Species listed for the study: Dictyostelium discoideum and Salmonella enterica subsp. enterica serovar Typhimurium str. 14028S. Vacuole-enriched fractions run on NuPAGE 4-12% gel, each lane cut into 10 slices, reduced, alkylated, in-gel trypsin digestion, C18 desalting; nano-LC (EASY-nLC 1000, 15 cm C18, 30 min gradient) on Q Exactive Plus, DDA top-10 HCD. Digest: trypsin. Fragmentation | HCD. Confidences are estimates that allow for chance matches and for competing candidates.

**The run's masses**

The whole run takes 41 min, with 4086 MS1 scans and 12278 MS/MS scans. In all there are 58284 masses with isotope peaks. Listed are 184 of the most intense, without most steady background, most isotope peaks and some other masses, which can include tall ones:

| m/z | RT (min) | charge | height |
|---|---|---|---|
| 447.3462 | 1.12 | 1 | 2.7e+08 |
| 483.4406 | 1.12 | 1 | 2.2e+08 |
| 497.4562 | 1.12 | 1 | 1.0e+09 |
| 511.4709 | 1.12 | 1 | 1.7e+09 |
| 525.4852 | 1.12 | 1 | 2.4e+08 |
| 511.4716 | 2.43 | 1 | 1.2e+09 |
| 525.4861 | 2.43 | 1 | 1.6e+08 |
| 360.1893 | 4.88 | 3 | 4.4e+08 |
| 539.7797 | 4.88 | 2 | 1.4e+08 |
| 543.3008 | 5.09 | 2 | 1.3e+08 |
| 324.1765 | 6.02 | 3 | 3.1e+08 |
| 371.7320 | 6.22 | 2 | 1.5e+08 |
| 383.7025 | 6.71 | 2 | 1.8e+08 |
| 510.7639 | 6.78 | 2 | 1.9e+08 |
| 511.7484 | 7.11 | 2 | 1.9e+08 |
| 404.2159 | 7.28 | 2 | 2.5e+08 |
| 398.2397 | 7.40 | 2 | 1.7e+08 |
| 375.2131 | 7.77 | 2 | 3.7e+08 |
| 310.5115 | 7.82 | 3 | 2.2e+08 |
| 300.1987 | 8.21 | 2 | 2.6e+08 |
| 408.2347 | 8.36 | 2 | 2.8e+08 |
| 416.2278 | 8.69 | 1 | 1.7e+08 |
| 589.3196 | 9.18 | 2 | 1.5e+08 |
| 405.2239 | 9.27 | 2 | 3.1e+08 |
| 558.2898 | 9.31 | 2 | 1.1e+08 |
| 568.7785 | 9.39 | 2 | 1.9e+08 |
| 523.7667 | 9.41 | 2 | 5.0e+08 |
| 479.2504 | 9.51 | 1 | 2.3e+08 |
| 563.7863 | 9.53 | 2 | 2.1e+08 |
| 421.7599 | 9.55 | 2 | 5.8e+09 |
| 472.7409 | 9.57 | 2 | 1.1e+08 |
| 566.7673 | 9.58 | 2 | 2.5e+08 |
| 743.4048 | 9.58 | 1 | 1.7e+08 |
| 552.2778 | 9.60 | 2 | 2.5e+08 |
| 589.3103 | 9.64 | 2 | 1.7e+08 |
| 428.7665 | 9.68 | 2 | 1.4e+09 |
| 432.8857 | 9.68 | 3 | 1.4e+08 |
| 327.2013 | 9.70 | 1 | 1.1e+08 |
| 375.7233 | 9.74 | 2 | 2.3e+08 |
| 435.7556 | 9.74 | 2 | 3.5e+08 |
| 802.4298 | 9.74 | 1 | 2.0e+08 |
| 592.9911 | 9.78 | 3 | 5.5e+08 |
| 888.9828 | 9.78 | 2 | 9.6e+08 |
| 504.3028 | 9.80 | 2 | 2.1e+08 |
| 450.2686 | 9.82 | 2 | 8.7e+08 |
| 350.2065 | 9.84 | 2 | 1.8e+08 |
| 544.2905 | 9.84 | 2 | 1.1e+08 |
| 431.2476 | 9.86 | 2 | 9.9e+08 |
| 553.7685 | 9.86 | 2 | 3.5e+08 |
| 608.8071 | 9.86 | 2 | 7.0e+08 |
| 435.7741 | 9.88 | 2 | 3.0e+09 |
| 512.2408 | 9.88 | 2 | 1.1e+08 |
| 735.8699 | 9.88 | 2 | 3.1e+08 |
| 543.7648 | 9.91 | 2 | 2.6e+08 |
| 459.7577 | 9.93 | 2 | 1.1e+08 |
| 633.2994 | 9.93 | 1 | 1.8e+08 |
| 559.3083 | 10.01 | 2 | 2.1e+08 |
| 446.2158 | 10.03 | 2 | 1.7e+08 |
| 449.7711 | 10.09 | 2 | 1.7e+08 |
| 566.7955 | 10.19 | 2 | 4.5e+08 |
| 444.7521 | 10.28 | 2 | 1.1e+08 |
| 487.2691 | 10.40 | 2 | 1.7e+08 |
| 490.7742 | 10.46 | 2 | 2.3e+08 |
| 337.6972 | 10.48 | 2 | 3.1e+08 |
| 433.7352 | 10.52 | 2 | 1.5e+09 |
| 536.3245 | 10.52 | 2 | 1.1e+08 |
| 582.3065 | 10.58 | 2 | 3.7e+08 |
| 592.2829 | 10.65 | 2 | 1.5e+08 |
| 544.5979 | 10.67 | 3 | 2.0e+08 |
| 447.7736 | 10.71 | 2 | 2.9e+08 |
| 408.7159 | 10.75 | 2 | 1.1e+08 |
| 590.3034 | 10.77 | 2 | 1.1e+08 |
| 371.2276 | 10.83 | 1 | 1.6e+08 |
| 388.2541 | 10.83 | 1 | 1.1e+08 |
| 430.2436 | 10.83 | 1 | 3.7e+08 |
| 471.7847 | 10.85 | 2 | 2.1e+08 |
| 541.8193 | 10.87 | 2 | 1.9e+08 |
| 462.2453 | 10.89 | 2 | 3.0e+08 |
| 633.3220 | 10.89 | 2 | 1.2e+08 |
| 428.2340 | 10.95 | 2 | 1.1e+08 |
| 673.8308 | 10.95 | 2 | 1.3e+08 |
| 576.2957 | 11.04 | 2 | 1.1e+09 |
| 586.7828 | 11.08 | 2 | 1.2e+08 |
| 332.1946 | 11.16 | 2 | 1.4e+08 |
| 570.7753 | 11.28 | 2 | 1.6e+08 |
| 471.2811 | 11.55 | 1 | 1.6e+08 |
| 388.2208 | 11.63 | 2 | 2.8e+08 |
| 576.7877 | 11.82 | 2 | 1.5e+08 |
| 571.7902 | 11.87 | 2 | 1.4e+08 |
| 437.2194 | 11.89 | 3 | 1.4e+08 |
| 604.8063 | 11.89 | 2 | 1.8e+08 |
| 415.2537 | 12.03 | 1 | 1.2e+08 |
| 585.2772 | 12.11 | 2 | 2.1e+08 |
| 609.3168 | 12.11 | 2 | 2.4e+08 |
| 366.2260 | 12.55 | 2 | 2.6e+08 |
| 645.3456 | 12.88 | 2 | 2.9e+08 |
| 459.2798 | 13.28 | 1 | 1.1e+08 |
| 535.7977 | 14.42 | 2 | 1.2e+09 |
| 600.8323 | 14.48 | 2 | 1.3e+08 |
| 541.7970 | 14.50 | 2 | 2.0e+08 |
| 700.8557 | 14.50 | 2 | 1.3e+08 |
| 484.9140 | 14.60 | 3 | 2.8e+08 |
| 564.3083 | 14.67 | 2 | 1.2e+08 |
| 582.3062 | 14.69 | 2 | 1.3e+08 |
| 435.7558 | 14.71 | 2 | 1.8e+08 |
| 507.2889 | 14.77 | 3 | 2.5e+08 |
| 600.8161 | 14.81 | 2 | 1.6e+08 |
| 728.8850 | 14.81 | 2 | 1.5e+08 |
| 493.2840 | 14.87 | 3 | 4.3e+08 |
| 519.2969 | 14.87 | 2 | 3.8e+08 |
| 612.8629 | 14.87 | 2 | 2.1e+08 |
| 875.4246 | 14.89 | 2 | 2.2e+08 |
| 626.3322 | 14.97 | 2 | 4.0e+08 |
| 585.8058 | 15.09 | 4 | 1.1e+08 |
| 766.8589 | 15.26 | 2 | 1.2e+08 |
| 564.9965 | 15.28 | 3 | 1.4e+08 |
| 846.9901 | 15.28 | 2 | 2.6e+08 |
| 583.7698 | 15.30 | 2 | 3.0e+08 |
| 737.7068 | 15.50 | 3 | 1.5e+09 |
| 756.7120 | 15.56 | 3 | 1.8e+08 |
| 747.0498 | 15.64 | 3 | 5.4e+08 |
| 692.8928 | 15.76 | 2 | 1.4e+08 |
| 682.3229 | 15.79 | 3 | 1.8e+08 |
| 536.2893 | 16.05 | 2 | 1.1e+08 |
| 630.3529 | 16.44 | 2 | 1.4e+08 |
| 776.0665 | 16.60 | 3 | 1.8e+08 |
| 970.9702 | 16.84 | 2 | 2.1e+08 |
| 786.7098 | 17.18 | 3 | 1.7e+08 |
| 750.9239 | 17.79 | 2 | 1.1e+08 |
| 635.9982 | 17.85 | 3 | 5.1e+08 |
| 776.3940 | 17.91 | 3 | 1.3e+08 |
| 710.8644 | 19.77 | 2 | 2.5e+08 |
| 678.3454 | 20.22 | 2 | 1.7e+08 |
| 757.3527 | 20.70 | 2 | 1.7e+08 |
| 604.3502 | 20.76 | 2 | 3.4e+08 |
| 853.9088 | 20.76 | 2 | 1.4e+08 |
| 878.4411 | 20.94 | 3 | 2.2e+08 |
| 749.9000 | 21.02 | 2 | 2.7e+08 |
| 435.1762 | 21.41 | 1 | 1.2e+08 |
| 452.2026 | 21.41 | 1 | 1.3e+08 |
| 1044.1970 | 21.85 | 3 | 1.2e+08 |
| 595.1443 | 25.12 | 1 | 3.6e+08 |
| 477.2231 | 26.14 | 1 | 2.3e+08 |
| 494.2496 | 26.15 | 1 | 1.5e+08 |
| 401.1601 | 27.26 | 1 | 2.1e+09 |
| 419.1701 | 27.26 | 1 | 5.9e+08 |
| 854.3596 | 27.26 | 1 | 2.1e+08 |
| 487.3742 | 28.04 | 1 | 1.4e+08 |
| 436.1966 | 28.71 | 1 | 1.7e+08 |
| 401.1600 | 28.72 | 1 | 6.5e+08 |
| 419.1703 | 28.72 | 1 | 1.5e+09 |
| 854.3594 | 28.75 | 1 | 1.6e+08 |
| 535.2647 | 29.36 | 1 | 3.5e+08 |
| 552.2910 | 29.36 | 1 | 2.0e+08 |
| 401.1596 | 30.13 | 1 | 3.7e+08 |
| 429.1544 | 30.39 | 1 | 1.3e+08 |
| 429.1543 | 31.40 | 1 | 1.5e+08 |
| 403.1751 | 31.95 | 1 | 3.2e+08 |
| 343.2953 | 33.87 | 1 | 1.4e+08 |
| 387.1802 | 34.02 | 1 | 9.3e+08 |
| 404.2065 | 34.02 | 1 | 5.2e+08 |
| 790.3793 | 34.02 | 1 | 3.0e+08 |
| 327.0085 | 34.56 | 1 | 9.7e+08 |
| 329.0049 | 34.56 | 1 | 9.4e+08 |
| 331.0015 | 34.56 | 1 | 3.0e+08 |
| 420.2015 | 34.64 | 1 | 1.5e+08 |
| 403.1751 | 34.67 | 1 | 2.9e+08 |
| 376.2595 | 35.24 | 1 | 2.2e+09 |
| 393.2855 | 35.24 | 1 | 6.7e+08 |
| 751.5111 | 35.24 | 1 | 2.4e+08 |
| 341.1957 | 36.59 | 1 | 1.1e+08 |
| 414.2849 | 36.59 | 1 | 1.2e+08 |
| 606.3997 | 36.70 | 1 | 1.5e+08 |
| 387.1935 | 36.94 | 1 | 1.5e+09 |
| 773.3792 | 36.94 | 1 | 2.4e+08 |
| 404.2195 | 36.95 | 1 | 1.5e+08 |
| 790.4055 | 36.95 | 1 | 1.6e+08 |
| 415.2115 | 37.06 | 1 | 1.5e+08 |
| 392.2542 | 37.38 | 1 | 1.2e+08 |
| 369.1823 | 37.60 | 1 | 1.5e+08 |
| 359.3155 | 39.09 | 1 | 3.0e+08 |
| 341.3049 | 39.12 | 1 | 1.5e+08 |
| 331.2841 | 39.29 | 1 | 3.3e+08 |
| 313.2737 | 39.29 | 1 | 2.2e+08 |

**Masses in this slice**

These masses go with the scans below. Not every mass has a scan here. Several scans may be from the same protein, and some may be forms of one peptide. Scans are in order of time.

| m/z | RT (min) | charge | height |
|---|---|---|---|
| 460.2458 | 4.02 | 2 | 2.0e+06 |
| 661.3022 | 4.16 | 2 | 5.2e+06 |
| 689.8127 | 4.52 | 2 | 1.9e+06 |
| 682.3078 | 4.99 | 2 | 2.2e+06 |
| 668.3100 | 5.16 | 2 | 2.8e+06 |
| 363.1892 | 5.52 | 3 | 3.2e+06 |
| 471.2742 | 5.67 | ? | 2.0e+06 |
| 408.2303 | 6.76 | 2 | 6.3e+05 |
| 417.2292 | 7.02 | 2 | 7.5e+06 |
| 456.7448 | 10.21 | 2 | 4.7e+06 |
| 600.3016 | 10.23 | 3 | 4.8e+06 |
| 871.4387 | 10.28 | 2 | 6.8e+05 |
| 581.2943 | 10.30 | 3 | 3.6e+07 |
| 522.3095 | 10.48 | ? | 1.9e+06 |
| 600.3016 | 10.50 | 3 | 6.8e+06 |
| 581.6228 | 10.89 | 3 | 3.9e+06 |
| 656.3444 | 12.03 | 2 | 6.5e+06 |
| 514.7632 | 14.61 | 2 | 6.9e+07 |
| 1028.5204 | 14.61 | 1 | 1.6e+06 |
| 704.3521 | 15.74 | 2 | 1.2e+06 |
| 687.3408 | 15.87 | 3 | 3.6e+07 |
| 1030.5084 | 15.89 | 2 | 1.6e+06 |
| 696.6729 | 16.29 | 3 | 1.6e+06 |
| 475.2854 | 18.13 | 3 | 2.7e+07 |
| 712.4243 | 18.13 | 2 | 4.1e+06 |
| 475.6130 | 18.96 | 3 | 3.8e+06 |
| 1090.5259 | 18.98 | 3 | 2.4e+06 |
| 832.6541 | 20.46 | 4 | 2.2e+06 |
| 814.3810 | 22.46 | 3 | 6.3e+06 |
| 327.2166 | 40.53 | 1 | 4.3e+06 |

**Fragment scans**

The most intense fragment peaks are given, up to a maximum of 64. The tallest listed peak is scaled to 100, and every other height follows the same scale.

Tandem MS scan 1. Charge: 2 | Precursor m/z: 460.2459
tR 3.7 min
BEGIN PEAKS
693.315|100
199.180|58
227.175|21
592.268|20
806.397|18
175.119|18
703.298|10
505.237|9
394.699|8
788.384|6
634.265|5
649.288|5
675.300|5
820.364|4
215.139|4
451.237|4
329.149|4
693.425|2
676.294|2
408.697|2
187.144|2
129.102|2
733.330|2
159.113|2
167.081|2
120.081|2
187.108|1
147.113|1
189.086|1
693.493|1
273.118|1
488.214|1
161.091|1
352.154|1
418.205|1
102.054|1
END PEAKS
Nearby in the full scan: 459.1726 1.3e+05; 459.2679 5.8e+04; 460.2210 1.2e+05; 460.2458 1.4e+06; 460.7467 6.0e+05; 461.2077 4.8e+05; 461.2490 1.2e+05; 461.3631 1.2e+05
Assignment: ILTSSQDR
How sure: near certain, 99%
Identified fragments: internal-TS-CO = 161.091, y1 = 175.119, internal-LT-CO = 187.144, internal-TS = 189.086, a2 = 199.180, internal-LT = 215.139, b2 = 227.175, y2-NH3 = 273.118, y7-H2O++ = 394.699, y3 = 418.205, prec-H2O++ = 451.237, y4-NH3 = 488.214, y4 = 505.237, y5 = 592.268, y6-H2O = 675.300, y6-NH3 = 676.294, y6 = 693.315, y7-H2O = 788.384, y7 = 806.397

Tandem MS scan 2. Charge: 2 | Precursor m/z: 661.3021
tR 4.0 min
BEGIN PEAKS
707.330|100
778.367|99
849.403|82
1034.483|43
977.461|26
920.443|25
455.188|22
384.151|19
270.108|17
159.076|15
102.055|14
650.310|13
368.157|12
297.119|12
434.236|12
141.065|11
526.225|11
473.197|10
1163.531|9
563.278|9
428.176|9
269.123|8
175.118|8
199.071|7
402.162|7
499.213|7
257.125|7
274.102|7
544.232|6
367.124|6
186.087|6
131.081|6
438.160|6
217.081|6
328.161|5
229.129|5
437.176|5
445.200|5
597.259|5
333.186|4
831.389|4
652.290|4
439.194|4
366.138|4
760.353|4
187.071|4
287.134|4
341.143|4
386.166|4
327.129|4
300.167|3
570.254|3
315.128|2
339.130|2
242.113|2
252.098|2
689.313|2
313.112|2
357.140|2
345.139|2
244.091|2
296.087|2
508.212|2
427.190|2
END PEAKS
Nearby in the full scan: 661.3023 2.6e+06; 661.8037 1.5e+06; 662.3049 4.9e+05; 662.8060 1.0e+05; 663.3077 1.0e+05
Assignment: ASEGGAAAGSETSAR
How sure: near certain, 99%
Identified fragments: imm. E = 102.055, a2 = 131.081, b2-H2O = 141.065, b2 = 159.076, y1 = 175.118, internal-GGA = 186.087, internal-EG = 187.071, internal-SE-H2O = 199.071, internal-SE = 217.081, y2-NH3 = 229.129, internal-EGG = 244.091, internal-GGAA = 257.125, b3-H2O = 270.108, internal-SEG = 274.102, internal-AAGS = 287.134, internal-EGGA = 315.128, b4-H2O = 327.129, y3 = 333.186, b4 = 345.139, b5-H2O = 384.151, b5 = 402.162, y4 = 434.236, a6 = 445.200, b6-H2O = 455.188, b6 = 473.197, b7-H2O = 526.225, b7 = 544.232, y5 = 563.278, b8-H2O = 597.259, y6 = 650.310, prec-H2O++ = 652.290, y7-H2O = 689.313, y7 = 707.330, y8-H2O = 760.353, y8 = 778.367, y9-H2O = 831.389, y9 = 849.403, y10 = 920.443, y11 = 977.461, y12 = 1034.483, y13 = 1163.531

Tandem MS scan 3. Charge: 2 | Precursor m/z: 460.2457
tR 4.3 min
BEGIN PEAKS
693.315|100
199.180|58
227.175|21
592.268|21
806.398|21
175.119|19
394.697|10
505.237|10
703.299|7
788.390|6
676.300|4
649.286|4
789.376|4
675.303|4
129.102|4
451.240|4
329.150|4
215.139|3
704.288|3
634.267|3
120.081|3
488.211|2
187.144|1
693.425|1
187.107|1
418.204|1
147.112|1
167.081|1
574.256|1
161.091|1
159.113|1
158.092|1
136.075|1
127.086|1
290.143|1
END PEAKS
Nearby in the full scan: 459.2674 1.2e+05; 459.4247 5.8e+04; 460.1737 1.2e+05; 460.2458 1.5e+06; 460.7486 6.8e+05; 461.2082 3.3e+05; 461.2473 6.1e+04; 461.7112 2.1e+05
The same precursor as scan 1. The peaks in common include that scan's b2, y1, y3, y4, y5, y6 and y7.
Assignment: ILTSSQDR
How sure: near certain, 99%
Identified fragments: y1-NH3 = 158.092, y1 = 175.119, internal-LT-CO = 187.144, a2 = 199.180, internal-LT = 215.139, b2 = 227.175, y2 = 290.143, y7-H2O++ = 394.697, y3 = 418.204, prec-H2O++ = 451.240, y4-NH3 = 488.211, y4 = 505.237, y5-H2O = 574.256, y5 = 592.268, y6-H2O = 675.303, y6 = 693.315, y7-H2O = 788.390, y7-NH3 = 789.376, y7 = 806.398

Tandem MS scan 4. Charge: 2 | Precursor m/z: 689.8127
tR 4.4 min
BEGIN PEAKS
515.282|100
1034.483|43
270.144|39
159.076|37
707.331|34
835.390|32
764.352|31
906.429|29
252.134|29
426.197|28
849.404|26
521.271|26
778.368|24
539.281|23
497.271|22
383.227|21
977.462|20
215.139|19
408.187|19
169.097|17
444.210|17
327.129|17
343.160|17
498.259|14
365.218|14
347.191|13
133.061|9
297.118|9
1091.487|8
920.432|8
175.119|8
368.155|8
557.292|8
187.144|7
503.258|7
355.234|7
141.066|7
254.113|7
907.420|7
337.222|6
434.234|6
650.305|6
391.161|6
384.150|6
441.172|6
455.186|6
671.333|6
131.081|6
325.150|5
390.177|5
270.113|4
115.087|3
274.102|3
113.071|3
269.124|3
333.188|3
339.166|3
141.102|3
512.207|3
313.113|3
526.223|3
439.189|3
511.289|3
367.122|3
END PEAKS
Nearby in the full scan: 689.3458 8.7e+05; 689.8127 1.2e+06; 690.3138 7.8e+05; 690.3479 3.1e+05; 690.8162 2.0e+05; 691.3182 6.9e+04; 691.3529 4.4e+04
Compared with scan 2, this peptide measures about 57.02 Da heavier. Recurring here: scan 2's y4, y6, y7, y8, y9, y10, y11 and y12.
Assignment: ASE[+57.0215]GGAAAGSETSAR
How sure: likely, 70%
Close rivals: something unlisted - long shot, 30%
Identified fragments: a2 = 131.081, b2-H2O = 141.066, b2 = 159.076, y1 = 175.119, internal-GSE = 274.102, b3-H2O = 327.129, y3 = 333.188, b4-H2O = 384.150, y4 = 434.234, b5-H2O = 441.172, b6-H2O = 512.207, y6 = 650.305, y7 = 707.331, y8 = 778.368, y9 = 849.404, y10 = 920.432, y11 = 977.462, y12 = 1034.483

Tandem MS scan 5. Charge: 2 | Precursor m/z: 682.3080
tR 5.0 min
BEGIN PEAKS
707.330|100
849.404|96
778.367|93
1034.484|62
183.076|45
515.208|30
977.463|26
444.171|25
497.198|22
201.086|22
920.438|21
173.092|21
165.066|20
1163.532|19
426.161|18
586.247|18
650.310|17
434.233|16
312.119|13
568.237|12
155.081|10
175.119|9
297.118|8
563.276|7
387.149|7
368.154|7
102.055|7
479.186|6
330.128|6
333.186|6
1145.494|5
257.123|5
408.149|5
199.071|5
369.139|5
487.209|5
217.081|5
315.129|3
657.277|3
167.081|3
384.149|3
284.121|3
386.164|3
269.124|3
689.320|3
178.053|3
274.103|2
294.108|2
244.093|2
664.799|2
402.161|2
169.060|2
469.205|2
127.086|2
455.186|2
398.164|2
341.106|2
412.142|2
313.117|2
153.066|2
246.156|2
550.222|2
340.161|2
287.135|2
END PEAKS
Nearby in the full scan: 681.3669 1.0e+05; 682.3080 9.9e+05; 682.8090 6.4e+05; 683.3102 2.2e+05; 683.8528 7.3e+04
Against scan 2, this peptide measures about 42.01 Da heavier. The peaks in common include scan 2's y6, y7, y8, y9, y10, y11, y12 and y13. Shifted by that mass: that scan's b2 to 201.086, b4 to 387.149, b5 to 444.171, b6 to 515.208, b7 to 586.247.
Assignment: [+42.0106]-ASEGGAAAGSETSAR
How sure: likely, 70%
Close rivals: something unlisted - long shot, 30%
Identified fragments: imm. E = 102.055, a2 = 173.092, y1 = 175.119, b2-H2O = 183.076, internal-SE-H2O = 199.071, b2 = 201.086, internal-SE = 217.081, internal-EGG = 244.093, y2 = 246.156, internal-GGAA = 257.123, internal-SEG = 274.103, internal-AAGS = 287.135, b3-H2O = 312.119, internal-EGGA = 315.129, b3 = 330.128, y3 = 333.186, b4-H2O = 369.139, b4 = 387.149, b5-H2O = 426.161, y4 = 434.233, b5 = 444.171, b6-H2O = 497.198, b6 = 515.208, y5 = 563.276, b7-H2O = 568.237, b7 = 586.247, y6 = 650.310, b8 = 657.277, y7-H2O = 689.320, y7 = 707.330, y8 = 778.367, y9 = 849.404, y10 = 920.438, y11 = 977.463, y12 = 1034.484, y13 = 1163.532

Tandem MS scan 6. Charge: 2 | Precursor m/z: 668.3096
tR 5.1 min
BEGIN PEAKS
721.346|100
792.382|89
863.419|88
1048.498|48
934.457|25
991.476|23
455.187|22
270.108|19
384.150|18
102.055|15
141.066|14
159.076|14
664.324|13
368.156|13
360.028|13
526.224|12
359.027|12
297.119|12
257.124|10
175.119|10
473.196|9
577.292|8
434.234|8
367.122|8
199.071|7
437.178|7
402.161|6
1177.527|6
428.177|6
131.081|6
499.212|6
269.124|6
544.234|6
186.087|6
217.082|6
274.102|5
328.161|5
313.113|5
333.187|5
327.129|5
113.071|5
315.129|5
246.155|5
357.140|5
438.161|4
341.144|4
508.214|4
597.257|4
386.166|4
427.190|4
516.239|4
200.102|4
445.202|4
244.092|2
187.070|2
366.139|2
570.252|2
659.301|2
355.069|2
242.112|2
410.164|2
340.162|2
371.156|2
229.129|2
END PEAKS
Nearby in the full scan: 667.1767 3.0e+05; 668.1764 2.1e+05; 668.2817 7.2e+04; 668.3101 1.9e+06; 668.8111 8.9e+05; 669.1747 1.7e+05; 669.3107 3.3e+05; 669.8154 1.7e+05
Relative to scan 2, the neutral mass is about 14.02 Da heavier. Recurring here: that scan's b2, b5, b6, b7, y1, y3 and y4. Moved by the same mass: scan 2's y5 to 577.292, y6 to 664.324, y7 to 721.346, y8 to 792.382, y9 to 863.419.
Assignment: ASEGGAAAGSE[+14.0157]TSAR
How sure: very likely, 90%
Identified fragments: imm. E = 102.055, a2 = 131.081, b2-H2O = 141.066, b2 = 159.076, y1 = 175.119, internal-GGA = 186.087, internal-EG = 187.070, internal-SE-H2O = 199.071, internal-GAA = 200.102, internal-SE = 217.082, y2-NH3 = 229.129, internal-EGG = 244.092, y2 = 246.155, internal-GGAA = 257.124, b3-H2O = 270.108, internal-SEG = 274.102, internal-EGGA = 315.129, b4-H2O = 327.129, y3 = 333.187, b5-H2O = 384.150, b5 = 402.161, y4 = 434.234, a6 = 445.202, b6-H2O = 455.187, b6 = 473.196, y12-NH3++ = 516.239, b7-H2O = 526.224, b7 = 544.234, y5 = 577.292, b8-H2O = 597.257, prec-H2O++ = 659.301, y6 = 664.324, y7 = 721.346, y8 = 792.382, y9 = 863.419, y10 = 934.457, y11 = 991.476, y12 = 1048.498

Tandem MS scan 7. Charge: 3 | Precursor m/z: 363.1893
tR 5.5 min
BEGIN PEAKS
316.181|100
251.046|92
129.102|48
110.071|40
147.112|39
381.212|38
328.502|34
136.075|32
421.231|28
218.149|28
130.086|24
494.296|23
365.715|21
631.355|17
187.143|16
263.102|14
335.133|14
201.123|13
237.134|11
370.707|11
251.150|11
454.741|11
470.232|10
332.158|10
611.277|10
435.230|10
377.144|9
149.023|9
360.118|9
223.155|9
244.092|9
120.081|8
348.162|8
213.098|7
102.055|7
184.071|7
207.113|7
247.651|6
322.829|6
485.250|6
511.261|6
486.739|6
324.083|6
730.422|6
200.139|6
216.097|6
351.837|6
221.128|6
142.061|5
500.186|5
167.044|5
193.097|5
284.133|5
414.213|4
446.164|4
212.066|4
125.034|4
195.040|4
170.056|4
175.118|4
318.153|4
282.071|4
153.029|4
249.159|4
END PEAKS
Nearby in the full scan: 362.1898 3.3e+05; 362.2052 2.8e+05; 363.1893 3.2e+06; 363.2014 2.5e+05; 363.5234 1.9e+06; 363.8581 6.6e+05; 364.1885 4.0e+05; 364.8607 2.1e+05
Assignment: NNEVHIYAK
How sure: near certain, 99%
Identified fragments: imm. E = 102.055, imm. H = 110.071, y1-H2O = 129.102, y1-NH3 = 130.086, imm. Y = 136.075, y1 = 147.112, y2-H2O = 200.139, y2-NH3 = 201.123, b2-NH3 = 212.066, internal-NE-CO = 216.097, y2 = 218.149, internal-HI-CO = 223.155, internal-VH = 237.134, internal-NE = 244.092, y4++ = 247.651, internal-HI = 251.150, y5++ = 316.181, y6++ = 365.715, y3 = 381.212, internal-HIY = 414.213, y7-H2O++ = 421.231, internal-HIYA = 485.250, y4 = 494.296, y5 = 631.355, y6 = 730.422

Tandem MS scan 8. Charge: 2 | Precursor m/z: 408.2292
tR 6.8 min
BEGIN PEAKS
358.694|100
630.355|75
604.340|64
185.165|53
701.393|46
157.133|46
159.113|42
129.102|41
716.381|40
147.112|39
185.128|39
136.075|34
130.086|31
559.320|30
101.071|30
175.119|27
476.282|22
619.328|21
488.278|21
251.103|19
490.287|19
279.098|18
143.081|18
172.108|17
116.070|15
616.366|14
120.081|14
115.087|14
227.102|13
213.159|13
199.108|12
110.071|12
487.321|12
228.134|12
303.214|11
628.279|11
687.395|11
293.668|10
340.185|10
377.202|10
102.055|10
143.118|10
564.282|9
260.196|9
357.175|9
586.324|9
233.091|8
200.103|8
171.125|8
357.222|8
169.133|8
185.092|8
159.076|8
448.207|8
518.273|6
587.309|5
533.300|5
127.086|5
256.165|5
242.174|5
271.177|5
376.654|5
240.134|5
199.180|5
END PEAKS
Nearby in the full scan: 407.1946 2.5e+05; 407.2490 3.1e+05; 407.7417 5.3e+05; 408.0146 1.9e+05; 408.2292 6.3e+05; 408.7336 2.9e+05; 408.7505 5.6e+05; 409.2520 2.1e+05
Assignment: VPELTEK
How sure: very likely, 95%
Identified fragments: imm. E = 102.055, y1-H2O = 129.102, y1-NH3 = 130.086, y1 = 147.112, a2 = 169.133, internal-PEL = 340.185, y6++ = 358.694, y3 = 377.202, y4 = 490.287, y5 = 619.328, y6 = 716.381

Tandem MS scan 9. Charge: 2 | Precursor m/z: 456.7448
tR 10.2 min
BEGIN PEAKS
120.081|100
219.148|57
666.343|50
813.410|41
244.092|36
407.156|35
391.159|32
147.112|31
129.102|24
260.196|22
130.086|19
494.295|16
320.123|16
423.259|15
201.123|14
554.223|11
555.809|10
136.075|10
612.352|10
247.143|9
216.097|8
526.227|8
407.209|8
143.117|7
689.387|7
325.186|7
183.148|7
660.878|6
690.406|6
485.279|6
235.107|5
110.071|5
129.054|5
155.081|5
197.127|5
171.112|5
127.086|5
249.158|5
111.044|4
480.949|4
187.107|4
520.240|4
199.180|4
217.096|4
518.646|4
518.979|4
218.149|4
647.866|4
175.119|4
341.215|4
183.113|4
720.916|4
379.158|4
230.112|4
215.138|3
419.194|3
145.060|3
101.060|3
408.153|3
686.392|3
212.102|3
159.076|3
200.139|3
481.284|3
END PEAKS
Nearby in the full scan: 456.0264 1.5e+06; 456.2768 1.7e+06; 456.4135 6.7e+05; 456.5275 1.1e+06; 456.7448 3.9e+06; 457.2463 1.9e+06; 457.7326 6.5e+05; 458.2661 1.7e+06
Assignment: VFD[+57.0215]AYIK
How sure: very likely, 90%
Identified fragments: imm. F = 120.081, y1-H2O = 129.102, y1-NH3 = 130.086, imm. Y = 136.075, y1 = 147.112, internal-D[+57.0215]A-CO = 216.097, a2 = 219.148, internal-AY = 235.107, internal-D[+57.0215]A = 244.092, b2 = 247.143, y2 = 260.196, internal-FD[+57.0215] = 320.123, internal-FD[+57.0215]A = 391.159, internal-D[+57.0215]AY = 407.156, y6++ = 407.209, b3 = 419.194, y3 = 423.259, y4 = 494.295, internal-D[+57.0215]AYI = 520.240, internal-FD[+57.0215]AY = 554.223, y5 = 666.343, y6 = 813.410

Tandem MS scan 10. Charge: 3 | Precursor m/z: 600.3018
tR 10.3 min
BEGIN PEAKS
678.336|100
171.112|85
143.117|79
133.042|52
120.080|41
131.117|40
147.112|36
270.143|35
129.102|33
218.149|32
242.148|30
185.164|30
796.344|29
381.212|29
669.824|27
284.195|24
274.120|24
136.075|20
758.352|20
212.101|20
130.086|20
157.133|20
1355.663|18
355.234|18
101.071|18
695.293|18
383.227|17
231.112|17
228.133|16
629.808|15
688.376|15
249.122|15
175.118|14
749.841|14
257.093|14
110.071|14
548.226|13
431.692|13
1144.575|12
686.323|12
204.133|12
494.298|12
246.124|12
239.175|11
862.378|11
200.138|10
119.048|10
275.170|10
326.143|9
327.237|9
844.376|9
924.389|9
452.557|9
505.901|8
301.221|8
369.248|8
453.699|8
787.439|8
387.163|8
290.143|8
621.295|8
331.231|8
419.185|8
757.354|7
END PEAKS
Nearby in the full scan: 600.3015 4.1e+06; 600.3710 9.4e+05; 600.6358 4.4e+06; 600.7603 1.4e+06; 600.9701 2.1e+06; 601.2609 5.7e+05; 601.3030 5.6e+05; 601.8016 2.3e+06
Against scan 7, this peptide measures about 711.34 Da heavier. Recurring here: scan 7's y1, y2, y3 and y4.
Assignment: VALC[+57.0215]PNNNEVH[+57.0215]IYAK
How sure: likely, 75%
Close rivals: something unlisted - long shot, 25%
Identified fragments: imm. H = 110.071, y1-H2O = 129.102, y1-NH3 = 130.086, imm. C(cam) = 133.042, imm. Y = 136.075, a2 = 143.117, y1 = 147.112, b2 = 171.112, y2-H2O = 200.138, internal-PN = 212.101, y2 = 218.149, internal-LC[+57.0215]-CO = 246.124, internal-LC[+57.0215] = 274.120, b3 = 284.195, internal-PNN = 326.143, y3 = 381.212, y4 = 494.298, y12+++ = 505.901, y10-NH3++ = 621.295, y10++ = 629.808, y11-NH3++ = 669.824, y11++ = 678.336, y5 = 688.376, y12-NH3++ = 749.841, y12++ = 758.352, y6 = 787.439, y9 = 1144.575, y11 = 1355.663

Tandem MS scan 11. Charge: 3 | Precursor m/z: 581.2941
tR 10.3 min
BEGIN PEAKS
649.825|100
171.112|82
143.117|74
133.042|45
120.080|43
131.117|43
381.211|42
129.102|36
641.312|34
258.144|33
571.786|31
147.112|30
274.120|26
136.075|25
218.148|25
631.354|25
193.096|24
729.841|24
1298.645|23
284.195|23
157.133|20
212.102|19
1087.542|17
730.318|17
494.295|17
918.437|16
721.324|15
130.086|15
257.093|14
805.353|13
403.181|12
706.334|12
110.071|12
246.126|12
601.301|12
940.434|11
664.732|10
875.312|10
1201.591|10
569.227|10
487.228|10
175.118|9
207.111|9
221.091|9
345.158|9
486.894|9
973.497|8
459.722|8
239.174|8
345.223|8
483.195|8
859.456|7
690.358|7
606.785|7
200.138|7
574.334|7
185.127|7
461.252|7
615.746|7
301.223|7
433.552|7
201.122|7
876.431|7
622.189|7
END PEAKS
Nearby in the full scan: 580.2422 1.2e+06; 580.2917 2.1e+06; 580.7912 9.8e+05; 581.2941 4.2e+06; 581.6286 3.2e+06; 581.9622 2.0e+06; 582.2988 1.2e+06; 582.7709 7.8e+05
Compared with scan 7, this peptide measures about 654.31 Da heavier. Shared peaks include that scan's y1, y2, y3, y4 and y5.
Assignment: VALC[+57.0215]PNNNEVHIYAK
How sure: near certain, 99%
Identified fragments: imm. H = 110.071, y1-H2O = 129.102, y1-NH3 = 130.086, imm. C(cam) = 133.042, imm. Y = 136.075, a2 = 143.117, y1 = 147.112, internal-AL-CO = 157.133, b2 = 171.112, internal-AL = 185.127, y2-H2O = 200.138, y2-NH3 = 201.122, internal-PN = 212.102, y2 = 218.148, internal-LC[+57.0215]-CO = 246.126, internal-LC[+57.0215] = 274.120, b3 = 284.195, internal-ALC[+57.0215] = 345.158, y3 = 381.211, y12+++ = 486.894, y12+++ iso1 = 487.228, y4 = 494.295, internal-PNNNE = 569.227, y10++ = 601.301, y5 = 631.354, y11-NH3++ = 641.312, y11++ = 649.825, y12-NH3++ = 721.324, y12++ = 729.841, y7 = 859.456, y8 = 973.497, y9 = 1087.542, y10 = 1201.591, y11 = 1298.645

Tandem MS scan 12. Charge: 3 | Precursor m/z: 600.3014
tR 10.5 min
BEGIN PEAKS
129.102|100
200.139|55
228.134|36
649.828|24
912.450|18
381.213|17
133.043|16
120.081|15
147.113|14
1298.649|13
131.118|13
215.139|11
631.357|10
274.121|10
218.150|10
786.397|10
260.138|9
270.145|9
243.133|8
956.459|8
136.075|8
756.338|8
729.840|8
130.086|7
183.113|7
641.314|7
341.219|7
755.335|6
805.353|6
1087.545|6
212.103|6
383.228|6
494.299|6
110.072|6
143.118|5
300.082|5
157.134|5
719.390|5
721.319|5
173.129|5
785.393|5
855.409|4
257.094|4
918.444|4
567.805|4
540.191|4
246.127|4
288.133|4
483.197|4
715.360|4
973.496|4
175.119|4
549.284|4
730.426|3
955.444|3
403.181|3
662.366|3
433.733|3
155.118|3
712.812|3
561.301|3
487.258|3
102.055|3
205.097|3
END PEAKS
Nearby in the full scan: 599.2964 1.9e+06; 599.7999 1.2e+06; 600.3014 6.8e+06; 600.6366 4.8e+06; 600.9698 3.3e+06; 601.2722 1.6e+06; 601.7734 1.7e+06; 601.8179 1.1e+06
Compared with scan 11, the neutral mass is about 57.02 Da heavier. Shared peaks include scan 11's y2, y3, y4, y5, y9, y11, y11++ and y12++. Shifted by that mass: scan 11's b2 to 228.134, b3 to 341.219.
Assignment: [+57.0215]-VALC[+57.0215]PNNNEVHIYAK
How sure: likely, 70%
Close rivals: something unlisted - long shot, 30%
Identified fragments: imm. E = 102.055, imm. H = 110.072, a1 = 129.102, y1-NH3 = 130.086, imm. C(cam) = 133.043, imm. Y = 136.075, y1 = 147.113, a2 = 200.139, internal-PN = 212.103, y2 = 218.150, b2 = 228.134, internal-LC[+57.0215]-CO = 246.127, internal-LC[+57.0215] = 274.121, b3 = 341.219, y3 = 381.213, y8++ = 487.258, y4 = 494.299, y5 = 631.357, y11-NH3++ = 641.314, y11++ = 649.828, y12++ = 729.840, y6 = 730.426, y9 = 1087.545, y11 = 1298.649

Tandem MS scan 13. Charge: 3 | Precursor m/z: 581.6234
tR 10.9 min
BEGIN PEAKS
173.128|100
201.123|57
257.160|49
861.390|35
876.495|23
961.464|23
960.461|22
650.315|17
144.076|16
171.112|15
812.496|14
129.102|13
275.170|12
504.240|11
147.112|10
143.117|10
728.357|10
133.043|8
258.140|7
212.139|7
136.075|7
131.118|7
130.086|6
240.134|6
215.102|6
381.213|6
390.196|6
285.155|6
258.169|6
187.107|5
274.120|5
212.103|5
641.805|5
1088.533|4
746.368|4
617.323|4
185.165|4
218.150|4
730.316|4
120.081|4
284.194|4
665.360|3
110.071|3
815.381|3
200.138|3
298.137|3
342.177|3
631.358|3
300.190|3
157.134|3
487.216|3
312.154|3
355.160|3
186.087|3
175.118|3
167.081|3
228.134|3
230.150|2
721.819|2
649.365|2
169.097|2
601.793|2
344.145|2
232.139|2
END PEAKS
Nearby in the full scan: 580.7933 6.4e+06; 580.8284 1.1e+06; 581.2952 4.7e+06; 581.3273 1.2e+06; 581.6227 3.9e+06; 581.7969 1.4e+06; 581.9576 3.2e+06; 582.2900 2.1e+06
Compared with scan 11, this peptide measures about 0.99 Da heavier. Shared peaks include scan 11's b2, b3, y1, y2, y3 and y5. Shifted by that mass, divided by the ion's charge: scan 11's y9 to 1088.533, y10++ to 601.793, y11++ to 650.315.
Assignment: VALC[+57.0215]PNN[+0.9840]NEVHIYAK
How sure: toss-up, 55%
Close rivals: VALC[+57.0215]PNNN[+0.9840]EVHIYAK - toss-up, 40%
Identified fragments for the first candidate: imm. H = 110.071, y1-H2O = 129.102, y1-NH3 = 130.086, imm. C(cam) = 133.043, imm. Y = 136.075, a2 = 143.117, y1 = 147.112, b2 = 171.112, y2-H2O = 200.138, y2-NH3 = 201.123, y2 = 218.150, b3 = 284.194, y3 = 381.213, y10++ = 601.793, y5 = 631.358, y11-NH3++ = 641.805, y11++ = 650.315, y12-NH3++ = 721.819, y9 = 1088.533

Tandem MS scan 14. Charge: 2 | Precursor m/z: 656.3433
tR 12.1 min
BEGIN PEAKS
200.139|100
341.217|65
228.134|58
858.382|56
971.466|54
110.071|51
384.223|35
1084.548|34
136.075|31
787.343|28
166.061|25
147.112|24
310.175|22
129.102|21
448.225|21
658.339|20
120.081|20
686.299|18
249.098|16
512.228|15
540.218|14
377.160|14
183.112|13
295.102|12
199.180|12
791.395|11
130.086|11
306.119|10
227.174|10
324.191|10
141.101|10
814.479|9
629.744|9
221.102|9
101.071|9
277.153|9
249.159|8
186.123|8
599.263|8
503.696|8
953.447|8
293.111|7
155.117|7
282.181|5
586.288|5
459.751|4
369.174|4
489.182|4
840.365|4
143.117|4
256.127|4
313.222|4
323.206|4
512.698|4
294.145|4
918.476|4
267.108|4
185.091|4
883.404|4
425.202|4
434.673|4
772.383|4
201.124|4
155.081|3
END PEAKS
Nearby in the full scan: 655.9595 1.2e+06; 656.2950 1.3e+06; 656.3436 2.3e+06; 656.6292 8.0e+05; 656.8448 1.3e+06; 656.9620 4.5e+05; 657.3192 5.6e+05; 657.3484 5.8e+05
Assignment: NLLLATSSSDYK
How sure: near certain, 99%
Identified fragments: y1-H2O = 129.102, y1-NH3 = 130.086, imm. Y = 136.075, y1 = 147.112, internal-LL-CO = 199.180, a2 = 200.139, internal-LL = 227.174, b2 = 228.134, y2 = 310.175, a3 = 313.222, b3-H2O = 323.206, b3-NH3 = 324.191, b3 = 341.217, y3 = 425.202, y4 = 512.228, y5 = 599.263, y6 = 686.299, y7 = 787.343, y8-H2O = 840.365, y8 = 858.382, y9-H2O = 953.447, y9 = 971.466, y10 = 1084.548

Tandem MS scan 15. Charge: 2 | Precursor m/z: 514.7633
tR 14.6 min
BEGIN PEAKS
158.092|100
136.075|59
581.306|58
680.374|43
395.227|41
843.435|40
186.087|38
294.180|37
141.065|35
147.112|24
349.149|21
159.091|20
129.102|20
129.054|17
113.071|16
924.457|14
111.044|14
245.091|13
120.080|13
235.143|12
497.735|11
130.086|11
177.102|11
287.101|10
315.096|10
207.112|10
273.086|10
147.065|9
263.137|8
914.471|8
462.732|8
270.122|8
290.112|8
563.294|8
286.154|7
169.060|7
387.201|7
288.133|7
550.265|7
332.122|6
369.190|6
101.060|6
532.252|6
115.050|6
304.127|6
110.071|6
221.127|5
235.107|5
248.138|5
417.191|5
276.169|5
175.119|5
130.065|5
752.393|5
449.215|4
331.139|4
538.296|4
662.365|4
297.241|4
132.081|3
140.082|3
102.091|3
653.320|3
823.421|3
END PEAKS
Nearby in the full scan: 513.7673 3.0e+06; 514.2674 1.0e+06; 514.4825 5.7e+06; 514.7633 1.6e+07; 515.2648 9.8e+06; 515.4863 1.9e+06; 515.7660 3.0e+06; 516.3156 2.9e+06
Assignment: NAYVWTFK
How sure: near certain, 99%
Identified fragments: imm. F = 120.080, y1-H2O = 129.102, y1-NH3 = 130.086, imm. Y = 136.075, y1 = 147.112, a2 = 158.092, imm. W = 159.091, b2-NH3 = 169.060, b2 = 186.087, internal-AY-CO = 207.112, internal-AY = 235.107, internal-YV-CO = 235.143, internal-YV = 263.137, internal-WT-H2O = 270.122, y2-H2O = 276.169, internal-VW = 286.154, internal-WT = 288.133, y2 = 294.180, b3-H2O = 331.139, b3-NH3 = 332.122, b3 = 349.149, internal-VWT-H2O = 369.190, internal-VWT = 387.201, y3 = 395.227, internal-YVW = 449.215, internal-YVWT = 550.265, y4-H2O = 563.294, y4 = 581.306, y5-H2O = 662.365, y5 = 680.374, y6 = 843.435, y7 = 914.471

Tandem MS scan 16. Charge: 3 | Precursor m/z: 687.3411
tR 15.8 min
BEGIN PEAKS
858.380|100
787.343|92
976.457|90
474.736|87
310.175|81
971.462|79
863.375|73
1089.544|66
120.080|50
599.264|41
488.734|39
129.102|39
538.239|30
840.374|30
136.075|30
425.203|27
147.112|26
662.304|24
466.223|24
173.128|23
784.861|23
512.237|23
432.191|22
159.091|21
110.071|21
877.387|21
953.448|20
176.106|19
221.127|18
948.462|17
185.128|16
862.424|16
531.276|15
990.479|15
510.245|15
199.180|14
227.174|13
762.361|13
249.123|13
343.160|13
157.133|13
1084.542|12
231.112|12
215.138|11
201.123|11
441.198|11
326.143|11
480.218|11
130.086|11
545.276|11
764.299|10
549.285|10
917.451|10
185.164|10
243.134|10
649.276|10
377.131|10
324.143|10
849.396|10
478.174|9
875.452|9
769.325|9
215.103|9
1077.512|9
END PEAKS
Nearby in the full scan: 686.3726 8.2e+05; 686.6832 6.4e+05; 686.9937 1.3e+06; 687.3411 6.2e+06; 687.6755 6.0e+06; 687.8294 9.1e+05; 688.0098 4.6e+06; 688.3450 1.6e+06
Relative to scan 14, this peptide measures about 748.33 Da heavier. The peaks in common include that scan's y2, y3, y4, y5, y7, y8, y9 and y10. Shifted by that mass: that scan's b2 to 976.457 (b8 here), b3 to 1089.544 (b9 here).
Assignment: VDWHPNNLLLATSSSDYK
How sure: near certain, 99%
Identified fragments: imm. H = 110.071, y1-H2O = 129.102, y1-NH3 = 130.086, imm. Y = 136.075, y1 = 147.112, internal-LA-CO = 157.133, imm. W = 159.091, internal-LA = 185.128, internal-LL-CO = 199.180, b2 = 215.103, internal-LL = 227.174, y2 = 310.175, internal-WH = 324.143, internal-PNN = 326.143, internal-SSSD = 377.131, y3 = 425.203, b7++ = 432.191, b8-NH3++ = 480.218, b8++ = 488.734, a4 = 510.245, y4 = 512.237, b4 = 538.239, b9++ = 545.276, y5 = 599.264, y7 = 787.343, y8-H2O = 840.374, y8 = 858.380, b7 = 863.375, a8 = 948.462, y9-H2O = 953.448, y9 = 971.462, b8 = 976.457, y10 = 1084.542, b9 = 1089.544

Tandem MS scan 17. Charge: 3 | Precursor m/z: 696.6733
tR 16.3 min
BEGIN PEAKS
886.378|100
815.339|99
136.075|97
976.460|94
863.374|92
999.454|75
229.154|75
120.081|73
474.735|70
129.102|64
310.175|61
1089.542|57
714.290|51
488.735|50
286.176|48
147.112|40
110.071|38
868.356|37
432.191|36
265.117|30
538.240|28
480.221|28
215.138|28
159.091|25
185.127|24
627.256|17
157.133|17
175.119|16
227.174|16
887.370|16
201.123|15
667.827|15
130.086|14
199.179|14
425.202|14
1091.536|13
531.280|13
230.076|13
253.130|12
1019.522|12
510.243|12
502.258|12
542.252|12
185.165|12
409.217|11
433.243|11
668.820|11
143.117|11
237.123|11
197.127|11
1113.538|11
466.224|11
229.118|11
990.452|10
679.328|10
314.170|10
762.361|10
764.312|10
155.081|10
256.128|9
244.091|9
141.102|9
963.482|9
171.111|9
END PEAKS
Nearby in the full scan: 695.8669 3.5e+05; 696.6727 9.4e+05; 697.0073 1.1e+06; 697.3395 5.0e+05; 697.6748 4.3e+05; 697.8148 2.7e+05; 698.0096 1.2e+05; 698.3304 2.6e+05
Assignment: VDWHPNNLLLATSS[+27.9949]SDYK
How sure: toss-up, 45%
Close rivals: VDWHPNNLLLATSSS[+27.9949]DYK - toss-up, 45%; something unlisted - long shot, 10%
Identified fragments for the first candidate: imm. H = 110.071, y1-H2O = 129.102, y1-NH3 = 130.086, imm. Y = 136.075, y1 = 147.112, internal-LA-CO = 157.133, imm. W = 159.091, internal-LA = 185.127, internal-LL-CO = 199.179, internal-LL = 227.174, internal-LAT = 286.176, y2 = 310.175, y3 = 425.202, b7++ = 432.191, b8-NH3++ = 480.221, b8++ = 488.735, a4 = 510.243, b4 = 538.240, y5 = 627.256, y6 = 714.290, y7 = 815.339, b7 = 863.374, y8-H2O = 868.356, y8 = 886.378, b8 = 976.460, y9 = 999.454, b9 = 1089.542

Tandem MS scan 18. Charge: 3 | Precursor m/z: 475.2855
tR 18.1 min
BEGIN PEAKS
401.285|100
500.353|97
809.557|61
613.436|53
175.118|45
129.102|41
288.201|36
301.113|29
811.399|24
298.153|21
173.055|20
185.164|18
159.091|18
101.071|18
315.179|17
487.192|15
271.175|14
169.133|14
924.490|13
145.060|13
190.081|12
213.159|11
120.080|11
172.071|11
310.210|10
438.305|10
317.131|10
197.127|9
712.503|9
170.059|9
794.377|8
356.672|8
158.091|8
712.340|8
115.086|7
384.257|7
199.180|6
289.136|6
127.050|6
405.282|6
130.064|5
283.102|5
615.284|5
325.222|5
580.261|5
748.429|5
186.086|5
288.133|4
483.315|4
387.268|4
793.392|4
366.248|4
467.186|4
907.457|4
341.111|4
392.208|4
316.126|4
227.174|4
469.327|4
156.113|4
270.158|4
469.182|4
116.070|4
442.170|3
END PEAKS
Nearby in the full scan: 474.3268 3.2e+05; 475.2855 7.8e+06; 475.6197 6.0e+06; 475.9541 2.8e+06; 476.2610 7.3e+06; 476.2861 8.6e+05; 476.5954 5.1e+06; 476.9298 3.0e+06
Assignment: DGQWKPVLVLLR
How sure: near certain, 99%
Identified fragments: imm. Q = 101.071, a2 = 145.060, y1-NH3 = 158.091, imm. W = 159.091, internal-PV-CO = 169.133, b2 = 173.055, y1 = 175.118, internal-VL-CO = 185.164, internal-GQ = 186.086, internal-PV = 197.127, internal-LL-CO = 199.180, internal-VL = 213.159, internal-LL = 227.174, y2-NH3 = 271.175, b3-H2O = 283.102, y2 = 288.201, b3 = 301.113, internal-PVL = 310.210, internal-WK = 315.179, internal-KPV = 325.222, b6++ = 356.672, y3-NH3 = 384.257, y3 = 401.285, y7++ = 405.282, internal-KPVL = 438.305, b4-H2O = 469.182, y8++ = 469.327, b4 = 487.192, y4 = 500.353, y5 = 613.436, b5 = 615.284, b6 = 712.340, y6 = 712.503, b7-H2O = 793.392, b7-NH3 = 794.377, y7 = 809.557, b7 = 811.399, b8-NH3 = 907.457, b8 = 924.490

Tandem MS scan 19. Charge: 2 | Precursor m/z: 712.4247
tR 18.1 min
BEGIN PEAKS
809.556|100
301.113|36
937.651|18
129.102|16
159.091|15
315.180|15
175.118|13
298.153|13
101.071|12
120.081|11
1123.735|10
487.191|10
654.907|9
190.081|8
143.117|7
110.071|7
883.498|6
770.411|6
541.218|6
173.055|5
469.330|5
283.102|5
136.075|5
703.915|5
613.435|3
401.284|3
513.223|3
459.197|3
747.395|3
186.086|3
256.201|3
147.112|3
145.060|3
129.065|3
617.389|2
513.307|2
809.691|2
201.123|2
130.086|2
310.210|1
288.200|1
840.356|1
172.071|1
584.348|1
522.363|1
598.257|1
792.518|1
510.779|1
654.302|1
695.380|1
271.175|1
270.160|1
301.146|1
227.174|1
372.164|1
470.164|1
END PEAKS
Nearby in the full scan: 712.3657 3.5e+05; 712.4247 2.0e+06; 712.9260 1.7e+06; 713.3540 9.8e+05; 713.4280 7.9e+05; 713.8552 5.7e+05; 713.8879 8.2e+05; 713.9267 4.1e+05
Same neutral mass as scan 18, at another charge and at about the same time. Shared peaks include that scan's b3, b4, y1, y2, y3, y5, y7 and y8++.
Assignment: DGQWKPVLVLLR
How sure: near certain, 99%
Identified fragments: imm. Q = 101.071, a2 = 145.060, imm. W = 159.091, b2 = 173.055, y1 = 175.118, internal-GQ = 186.086, internal-LL = 227.174, y2-NH3 = 271.175, b3-H2O = 283.102, y2 = 288.200, b3 = 301.113, internal-PVL = 310.210, internal-WK = 315.180, internal-GQW = 372.164, y3 = 401.284, a4 = 459.197, y8++ = 469.330, b4-NH3 = 470.164, b4 = 487.191, internal-PVLVL = 522.363, b5-NH3 = 598.257, y5 = 613.435, y11++ = 654.907, y7 = 809.556, y8 = 937.651, y9 = 1123.735

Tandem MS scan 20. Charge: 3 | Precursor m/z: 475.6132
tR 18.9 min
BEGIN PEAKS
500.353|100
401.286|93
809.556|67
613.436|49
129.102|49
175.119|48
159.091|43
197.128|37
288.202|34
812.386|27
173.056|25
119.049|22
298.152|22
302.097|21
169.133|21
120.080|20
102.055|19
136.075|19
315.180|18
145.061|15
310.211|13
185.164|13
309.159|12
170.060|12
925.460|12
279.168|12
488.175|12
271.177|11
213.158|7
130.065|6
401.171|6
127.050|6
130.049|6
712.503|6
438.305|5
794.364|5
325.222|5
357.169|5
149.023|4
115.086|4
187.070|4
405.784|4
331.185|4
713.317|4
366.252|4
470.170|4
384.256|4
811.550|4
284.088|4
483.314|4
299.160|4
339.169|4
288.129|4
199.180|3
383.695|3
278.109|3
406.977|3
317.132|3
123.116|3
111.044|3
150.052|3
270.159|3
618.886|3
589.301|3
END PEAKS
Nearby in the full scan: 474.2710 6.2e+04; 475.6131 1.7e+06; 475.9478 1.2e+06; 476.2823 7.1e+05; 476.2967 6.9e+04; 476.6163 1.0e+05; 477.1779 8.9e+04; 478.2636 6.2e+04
Against scan 19, this peptide measures about 0.98 Da heavier. The peaks in common include scan 19's b2, y1, y2, y3, y5 and y7. Moved by the same mass: that scan's b3 to 302.097, b4 to 488.175.
Assignment: DGQ[+0.9840]WKPVLVLLR
How sure: near certain, 99%
Identified fragments: a2 = 145.061, imm. W = 159.091, internal-PV-CO = 169.133, b2 = 173.056, y1 = 175.119, internal-VL-CO = 185.164, internal-GQ[+0.9840] = 187.070, internal-PV = 197.128, internal-VL = 213.158, y2-NH3 = 271.177, b3-H2O = 284.088, y2 = 288.202, b3 = 302.097, internal-PVL = 310.211, internal-WK = 315.180, internal-KPV = 325.222, b6++ = 357.169, y3-NH3 = 384.256, y3 = 401.286, internal-KPVL = 438.305, b4-H2O = 470.170, b4 = 488.175, y4 = 500.353, y5 = 613.436, y6 = 712.503, b6 = 713.317, y7 = 809.556, b7 = 812.386, b8 = 925.460

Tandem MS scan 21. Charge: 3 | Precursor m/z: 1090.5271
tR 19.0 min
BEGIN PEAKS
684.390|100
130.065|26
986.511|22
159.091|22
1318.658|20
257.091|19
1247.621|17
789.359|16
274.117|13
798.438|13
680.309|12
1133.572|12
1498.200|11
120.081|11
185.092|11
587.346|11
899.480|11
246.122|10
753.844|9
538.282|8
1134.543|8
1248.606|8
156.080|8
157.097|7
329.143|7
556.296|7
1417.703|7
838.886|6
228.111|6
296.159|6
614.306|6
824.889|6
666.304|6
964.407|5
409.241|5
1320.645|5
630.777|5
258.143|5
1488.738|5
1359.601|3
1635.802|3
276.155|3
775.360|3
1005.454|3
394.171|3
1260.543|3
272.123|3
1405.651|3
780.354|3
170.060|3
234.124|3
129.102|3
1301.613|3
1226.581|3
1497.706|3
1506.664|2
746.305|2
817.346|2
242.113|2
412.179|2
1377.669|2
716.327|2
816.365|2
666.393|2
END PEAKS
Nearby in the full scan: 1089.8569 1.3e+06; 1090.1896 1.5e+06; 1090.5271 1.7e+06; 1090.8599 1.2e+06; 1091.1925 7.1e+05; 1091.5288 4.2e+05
Assignment: WSPSGSTLAYSSHDGVFAVANFSTNPPTIEK selected as M+2
How sure: very likely, 90%
Identified fragments: imm. F = 120.081, y1-H2O = 129.102, internal-GV = 157.097, imm. W = 159.091, internal-SP = 185.092, internal-PSG = 242.113, a2 = 246.122, y2-H2O = 258.143, internal-SPS = 272.123, b2 = 274.117, y2 = 276.155, internal-PPT = 296.159, internal-SPSG = 329.143, internal-PPTI = 409.241, internal-PPTIE = 538.282, y6 = 684.390, y7 = 798.438, y8 = 899.480, y9 = 986.511, y10 = 1133.572, y23++ = 1226.581, y11 = 1247.621, y12 = 1318.658

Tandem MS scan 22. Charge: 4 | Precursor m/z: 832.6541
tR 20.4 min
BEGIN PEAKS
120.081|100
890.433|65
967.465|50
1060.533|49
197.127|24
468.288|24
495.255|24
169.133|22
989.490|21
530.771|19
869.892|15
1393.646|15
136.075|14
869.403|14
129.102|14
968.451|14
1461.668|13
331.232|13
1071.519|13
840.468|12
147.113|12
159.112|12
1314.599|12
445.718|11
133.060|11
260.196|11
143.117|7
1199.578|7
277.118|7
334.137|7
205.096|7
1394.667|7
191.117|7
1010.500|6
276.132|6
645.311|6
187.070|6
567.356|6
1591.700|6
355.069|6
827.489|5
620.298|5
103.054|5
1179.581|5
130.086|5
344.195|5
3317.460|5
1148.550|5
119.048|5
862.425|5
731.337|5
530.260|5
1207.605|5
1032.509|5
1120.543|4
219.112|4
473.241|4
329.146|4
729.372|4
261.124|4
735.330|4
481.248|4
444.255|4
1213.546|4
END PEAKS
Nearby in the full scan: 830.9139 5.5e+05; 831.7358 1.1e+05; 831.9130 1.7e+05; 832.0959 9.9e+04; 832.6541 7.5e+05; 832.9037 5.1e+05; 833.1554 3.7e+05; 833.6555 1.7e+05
Assignment: SVTRPYGEVAFGEPVFEFDQC[+57.0215]ASWVHALK selected as M+1
How sure: near certain, 99%
Identified fragments: imm. F = 120.081, y1-H2O = 129.102, y1-NH3 = 130.086, imm. Y = 136.075, y1 = 147.113, a2 = 159.112, internal-PV-CO = 169.133, internal-GE = 187.070, internal-AF-CO = 191.117, internal-PV = 197.127, internal-FG = 205.096, internal-AF = 219.112, y2 = 260.196, internal-AFG = 276.132, internal-FE = 277.118, y3 = 331.232, internal-FGE = 334.137, internal-PVF = 344.195, b4 = 444.255, b8++ = 445.718, y4 = 468.288, b9++ = 495.255, b10++ = 530.771, y5 = 567.356, y16+++ = 645.311, y12++ = 731.337, internal-PVFEFD = 735.330, y7 = 840.468, y14++ = 869.403, b8 = 890.433, y16++ = 967.465, b9 = 989.490, b10 = 1060.533, y9 = 1071.519, y10 = 1199.578, b11 = 1207.605, y11 = 1314.599, y24++ = 1393.646, y12 = 1461.668

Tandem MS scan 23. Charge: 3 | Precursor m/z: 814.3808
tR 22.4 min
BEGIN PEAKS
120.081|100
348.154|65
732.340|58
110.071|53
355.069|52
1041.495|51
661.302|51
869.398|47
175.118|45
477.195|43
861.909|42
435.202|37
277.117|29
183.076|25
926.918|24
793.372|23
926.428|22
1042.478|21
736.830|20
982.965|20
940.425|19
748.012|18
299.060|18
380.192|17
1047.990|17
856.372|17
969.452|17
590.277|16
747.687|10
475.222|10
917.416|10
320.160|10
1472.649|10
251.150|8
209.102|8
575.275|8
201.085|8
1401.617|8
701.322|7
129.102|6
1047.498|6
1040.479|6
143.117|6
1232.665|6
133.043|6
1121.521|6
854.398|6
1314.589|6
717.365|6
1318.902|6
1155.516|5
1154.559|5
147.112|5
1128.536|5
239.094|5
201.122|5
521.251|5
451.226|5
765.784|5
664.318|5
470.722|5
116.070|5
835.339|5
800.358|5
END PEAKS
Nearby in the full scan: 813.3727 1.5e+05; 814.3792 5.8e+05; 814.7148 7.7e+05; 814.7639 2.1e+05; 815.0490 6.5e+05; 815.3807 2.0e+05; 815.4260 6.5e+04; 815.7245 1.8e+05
Assignment: [+42.0106]-SAFEIEHLASC[+57.0215]ITAHAWNADR
How sure: near certain, 99%
Identified fragments: imm. H = 110.071, imm. F = 120.081, imm. C(cam) = 133.043, y1 = 175.118, b2-H2O = 183.076, b2 = 201.085, internal-AH = 209.102, internal-HL = 251.150, internal-FE = 277.117, a3 = 320.160, b3 = 348.154, internal-IEH = 380.192, y7++ = 435.202, internal-EHLA = 451.226, y8++ = 470.722, y4 = 475.222, b4 = 477.195, y9++ = 521.251, b5 = 590.277, y5 = 661.302, y12++ = 701.322, y6 = 732.340, y13++ = 736.830, y19+++ = 747.687, y14++ = 793.372, b7 = 856.372, y15++ = 861.909, y7 = 869.398, y16-H2O++ = 917.416, y16++ = 926.428, y8 = 940.425, b8 = 969.452, y17++ = 982.965, b9 = 1040.479, y9 = 1041.495, y18++ = 1047.498, y10 = 1154.559, y11 = 1314.589, y12 = 1401.617, y13 = 1472.649

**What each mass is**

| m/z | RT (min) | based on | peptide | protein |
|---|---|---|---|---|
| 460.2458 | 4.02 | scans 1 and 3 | ILTSSQDR | arcA |
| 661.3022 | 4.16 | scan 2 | ASEGGAAAGSETSAR | arcA |
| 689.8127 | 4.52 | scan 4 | ASE[+57.0215]GGAAAGSETSAR (uncertain) | arcA, if the peptide is right |
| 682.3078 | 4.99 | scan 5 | [+42.0106]-ASEGGAAAGSETSAR (uncertain) | arcA, if the peptide is right |
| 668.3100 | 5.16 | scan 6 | ASEGGAAAGSE[+14.0157]TSAR | arcA |
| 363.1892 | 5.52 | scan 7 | NNEVHIYAK | arcA |
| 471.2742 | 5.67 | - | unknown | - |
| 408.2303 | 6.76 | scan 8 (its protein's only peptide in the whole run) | VPELTEK | TLDc domain-containing protein (Q54G56) (rests on one peptide) |
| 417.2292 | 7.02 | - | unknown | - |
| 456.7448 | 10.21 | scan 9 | VFD[+57.0215]AYIK | arcA |
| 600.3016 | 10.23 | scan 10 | VALC[+57.0215]PNNNEVH[+57.0215]IYAK (uncertain) | arcA, if the peptide is right |
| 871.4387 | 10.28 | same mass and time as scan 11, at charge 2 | VALC[+57.0215]PNNNEVHIYAK | arcA |
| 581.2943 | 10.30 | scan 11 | VALC[+57.0215]PNNNEVHIYAK | arcA |
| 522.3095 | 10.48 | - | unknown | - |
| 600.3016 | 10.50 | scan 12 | [+57.0215]-VALC[+57.0215]PNNNEVHIYAK (uncertain) | arcA, if the peptide is right |
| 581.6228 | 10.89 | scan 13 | VALC[+57.0215]PNN[+0.9840]NEVHIYAK (site uncertain) | arcA |
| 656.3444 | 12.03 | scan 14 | NLLLATSSSDYK | arcA |
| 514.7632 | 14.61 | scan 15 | NAYVWTFK | arcA |
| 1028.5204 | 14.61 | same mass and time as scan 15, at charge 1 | NAYVWTFK | arcA |
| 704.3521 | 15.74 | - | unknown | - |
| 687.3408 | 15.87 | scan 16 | VDWHPNNLLLATSSSDYK | arcA |
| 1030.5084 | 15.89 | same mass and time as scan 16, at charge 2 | VDWHPNNLLLATSSSDYK | arcA |
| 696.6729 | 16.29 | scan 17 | VDWHPNNLLLATSS[+27.9949]SDYK (site uncertain) | arcA |
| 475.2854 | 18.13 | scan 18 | DGQWKPVLVLLR | arcA |
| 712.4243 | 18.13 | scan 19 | DGQWKPVLVLLR | arcA |
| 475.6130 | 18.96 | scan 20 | DGQ[+0.9840]WKPVLVLLR | arcA |
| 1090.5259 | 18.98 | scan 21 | WSPSGSTLAYSSHDGVFAVANFSTNPPTIEK selected as M+2 | arcA |
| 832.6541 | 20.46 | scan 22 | SVTRPYGEVAFGEPVFEFDQC[+57.0215]ASWVHALK selected as M+1 | arcA |
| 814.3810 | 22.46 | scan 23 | [+42.0106]-SAFEIEHLASC[+57.0215]ITAHAWNADR | arcA |
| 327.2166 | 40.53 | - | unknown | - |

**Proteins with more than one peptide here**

- Scans 1, 2, 3, 6, 7, 9, 11, 13, 14, 15, 16, 17, 18, 19, 20, 21, 22 and 23: 12 peptides of Actin-related protein 2/3 complex subunit 1 (arcA, O96622). These scans cover residues 2-22, 25-39, 69-96, 149-166, 169-175, 181-240 and 286-300 of its 369 residues. Scans 4, 5, 10 and 12 may belong here too.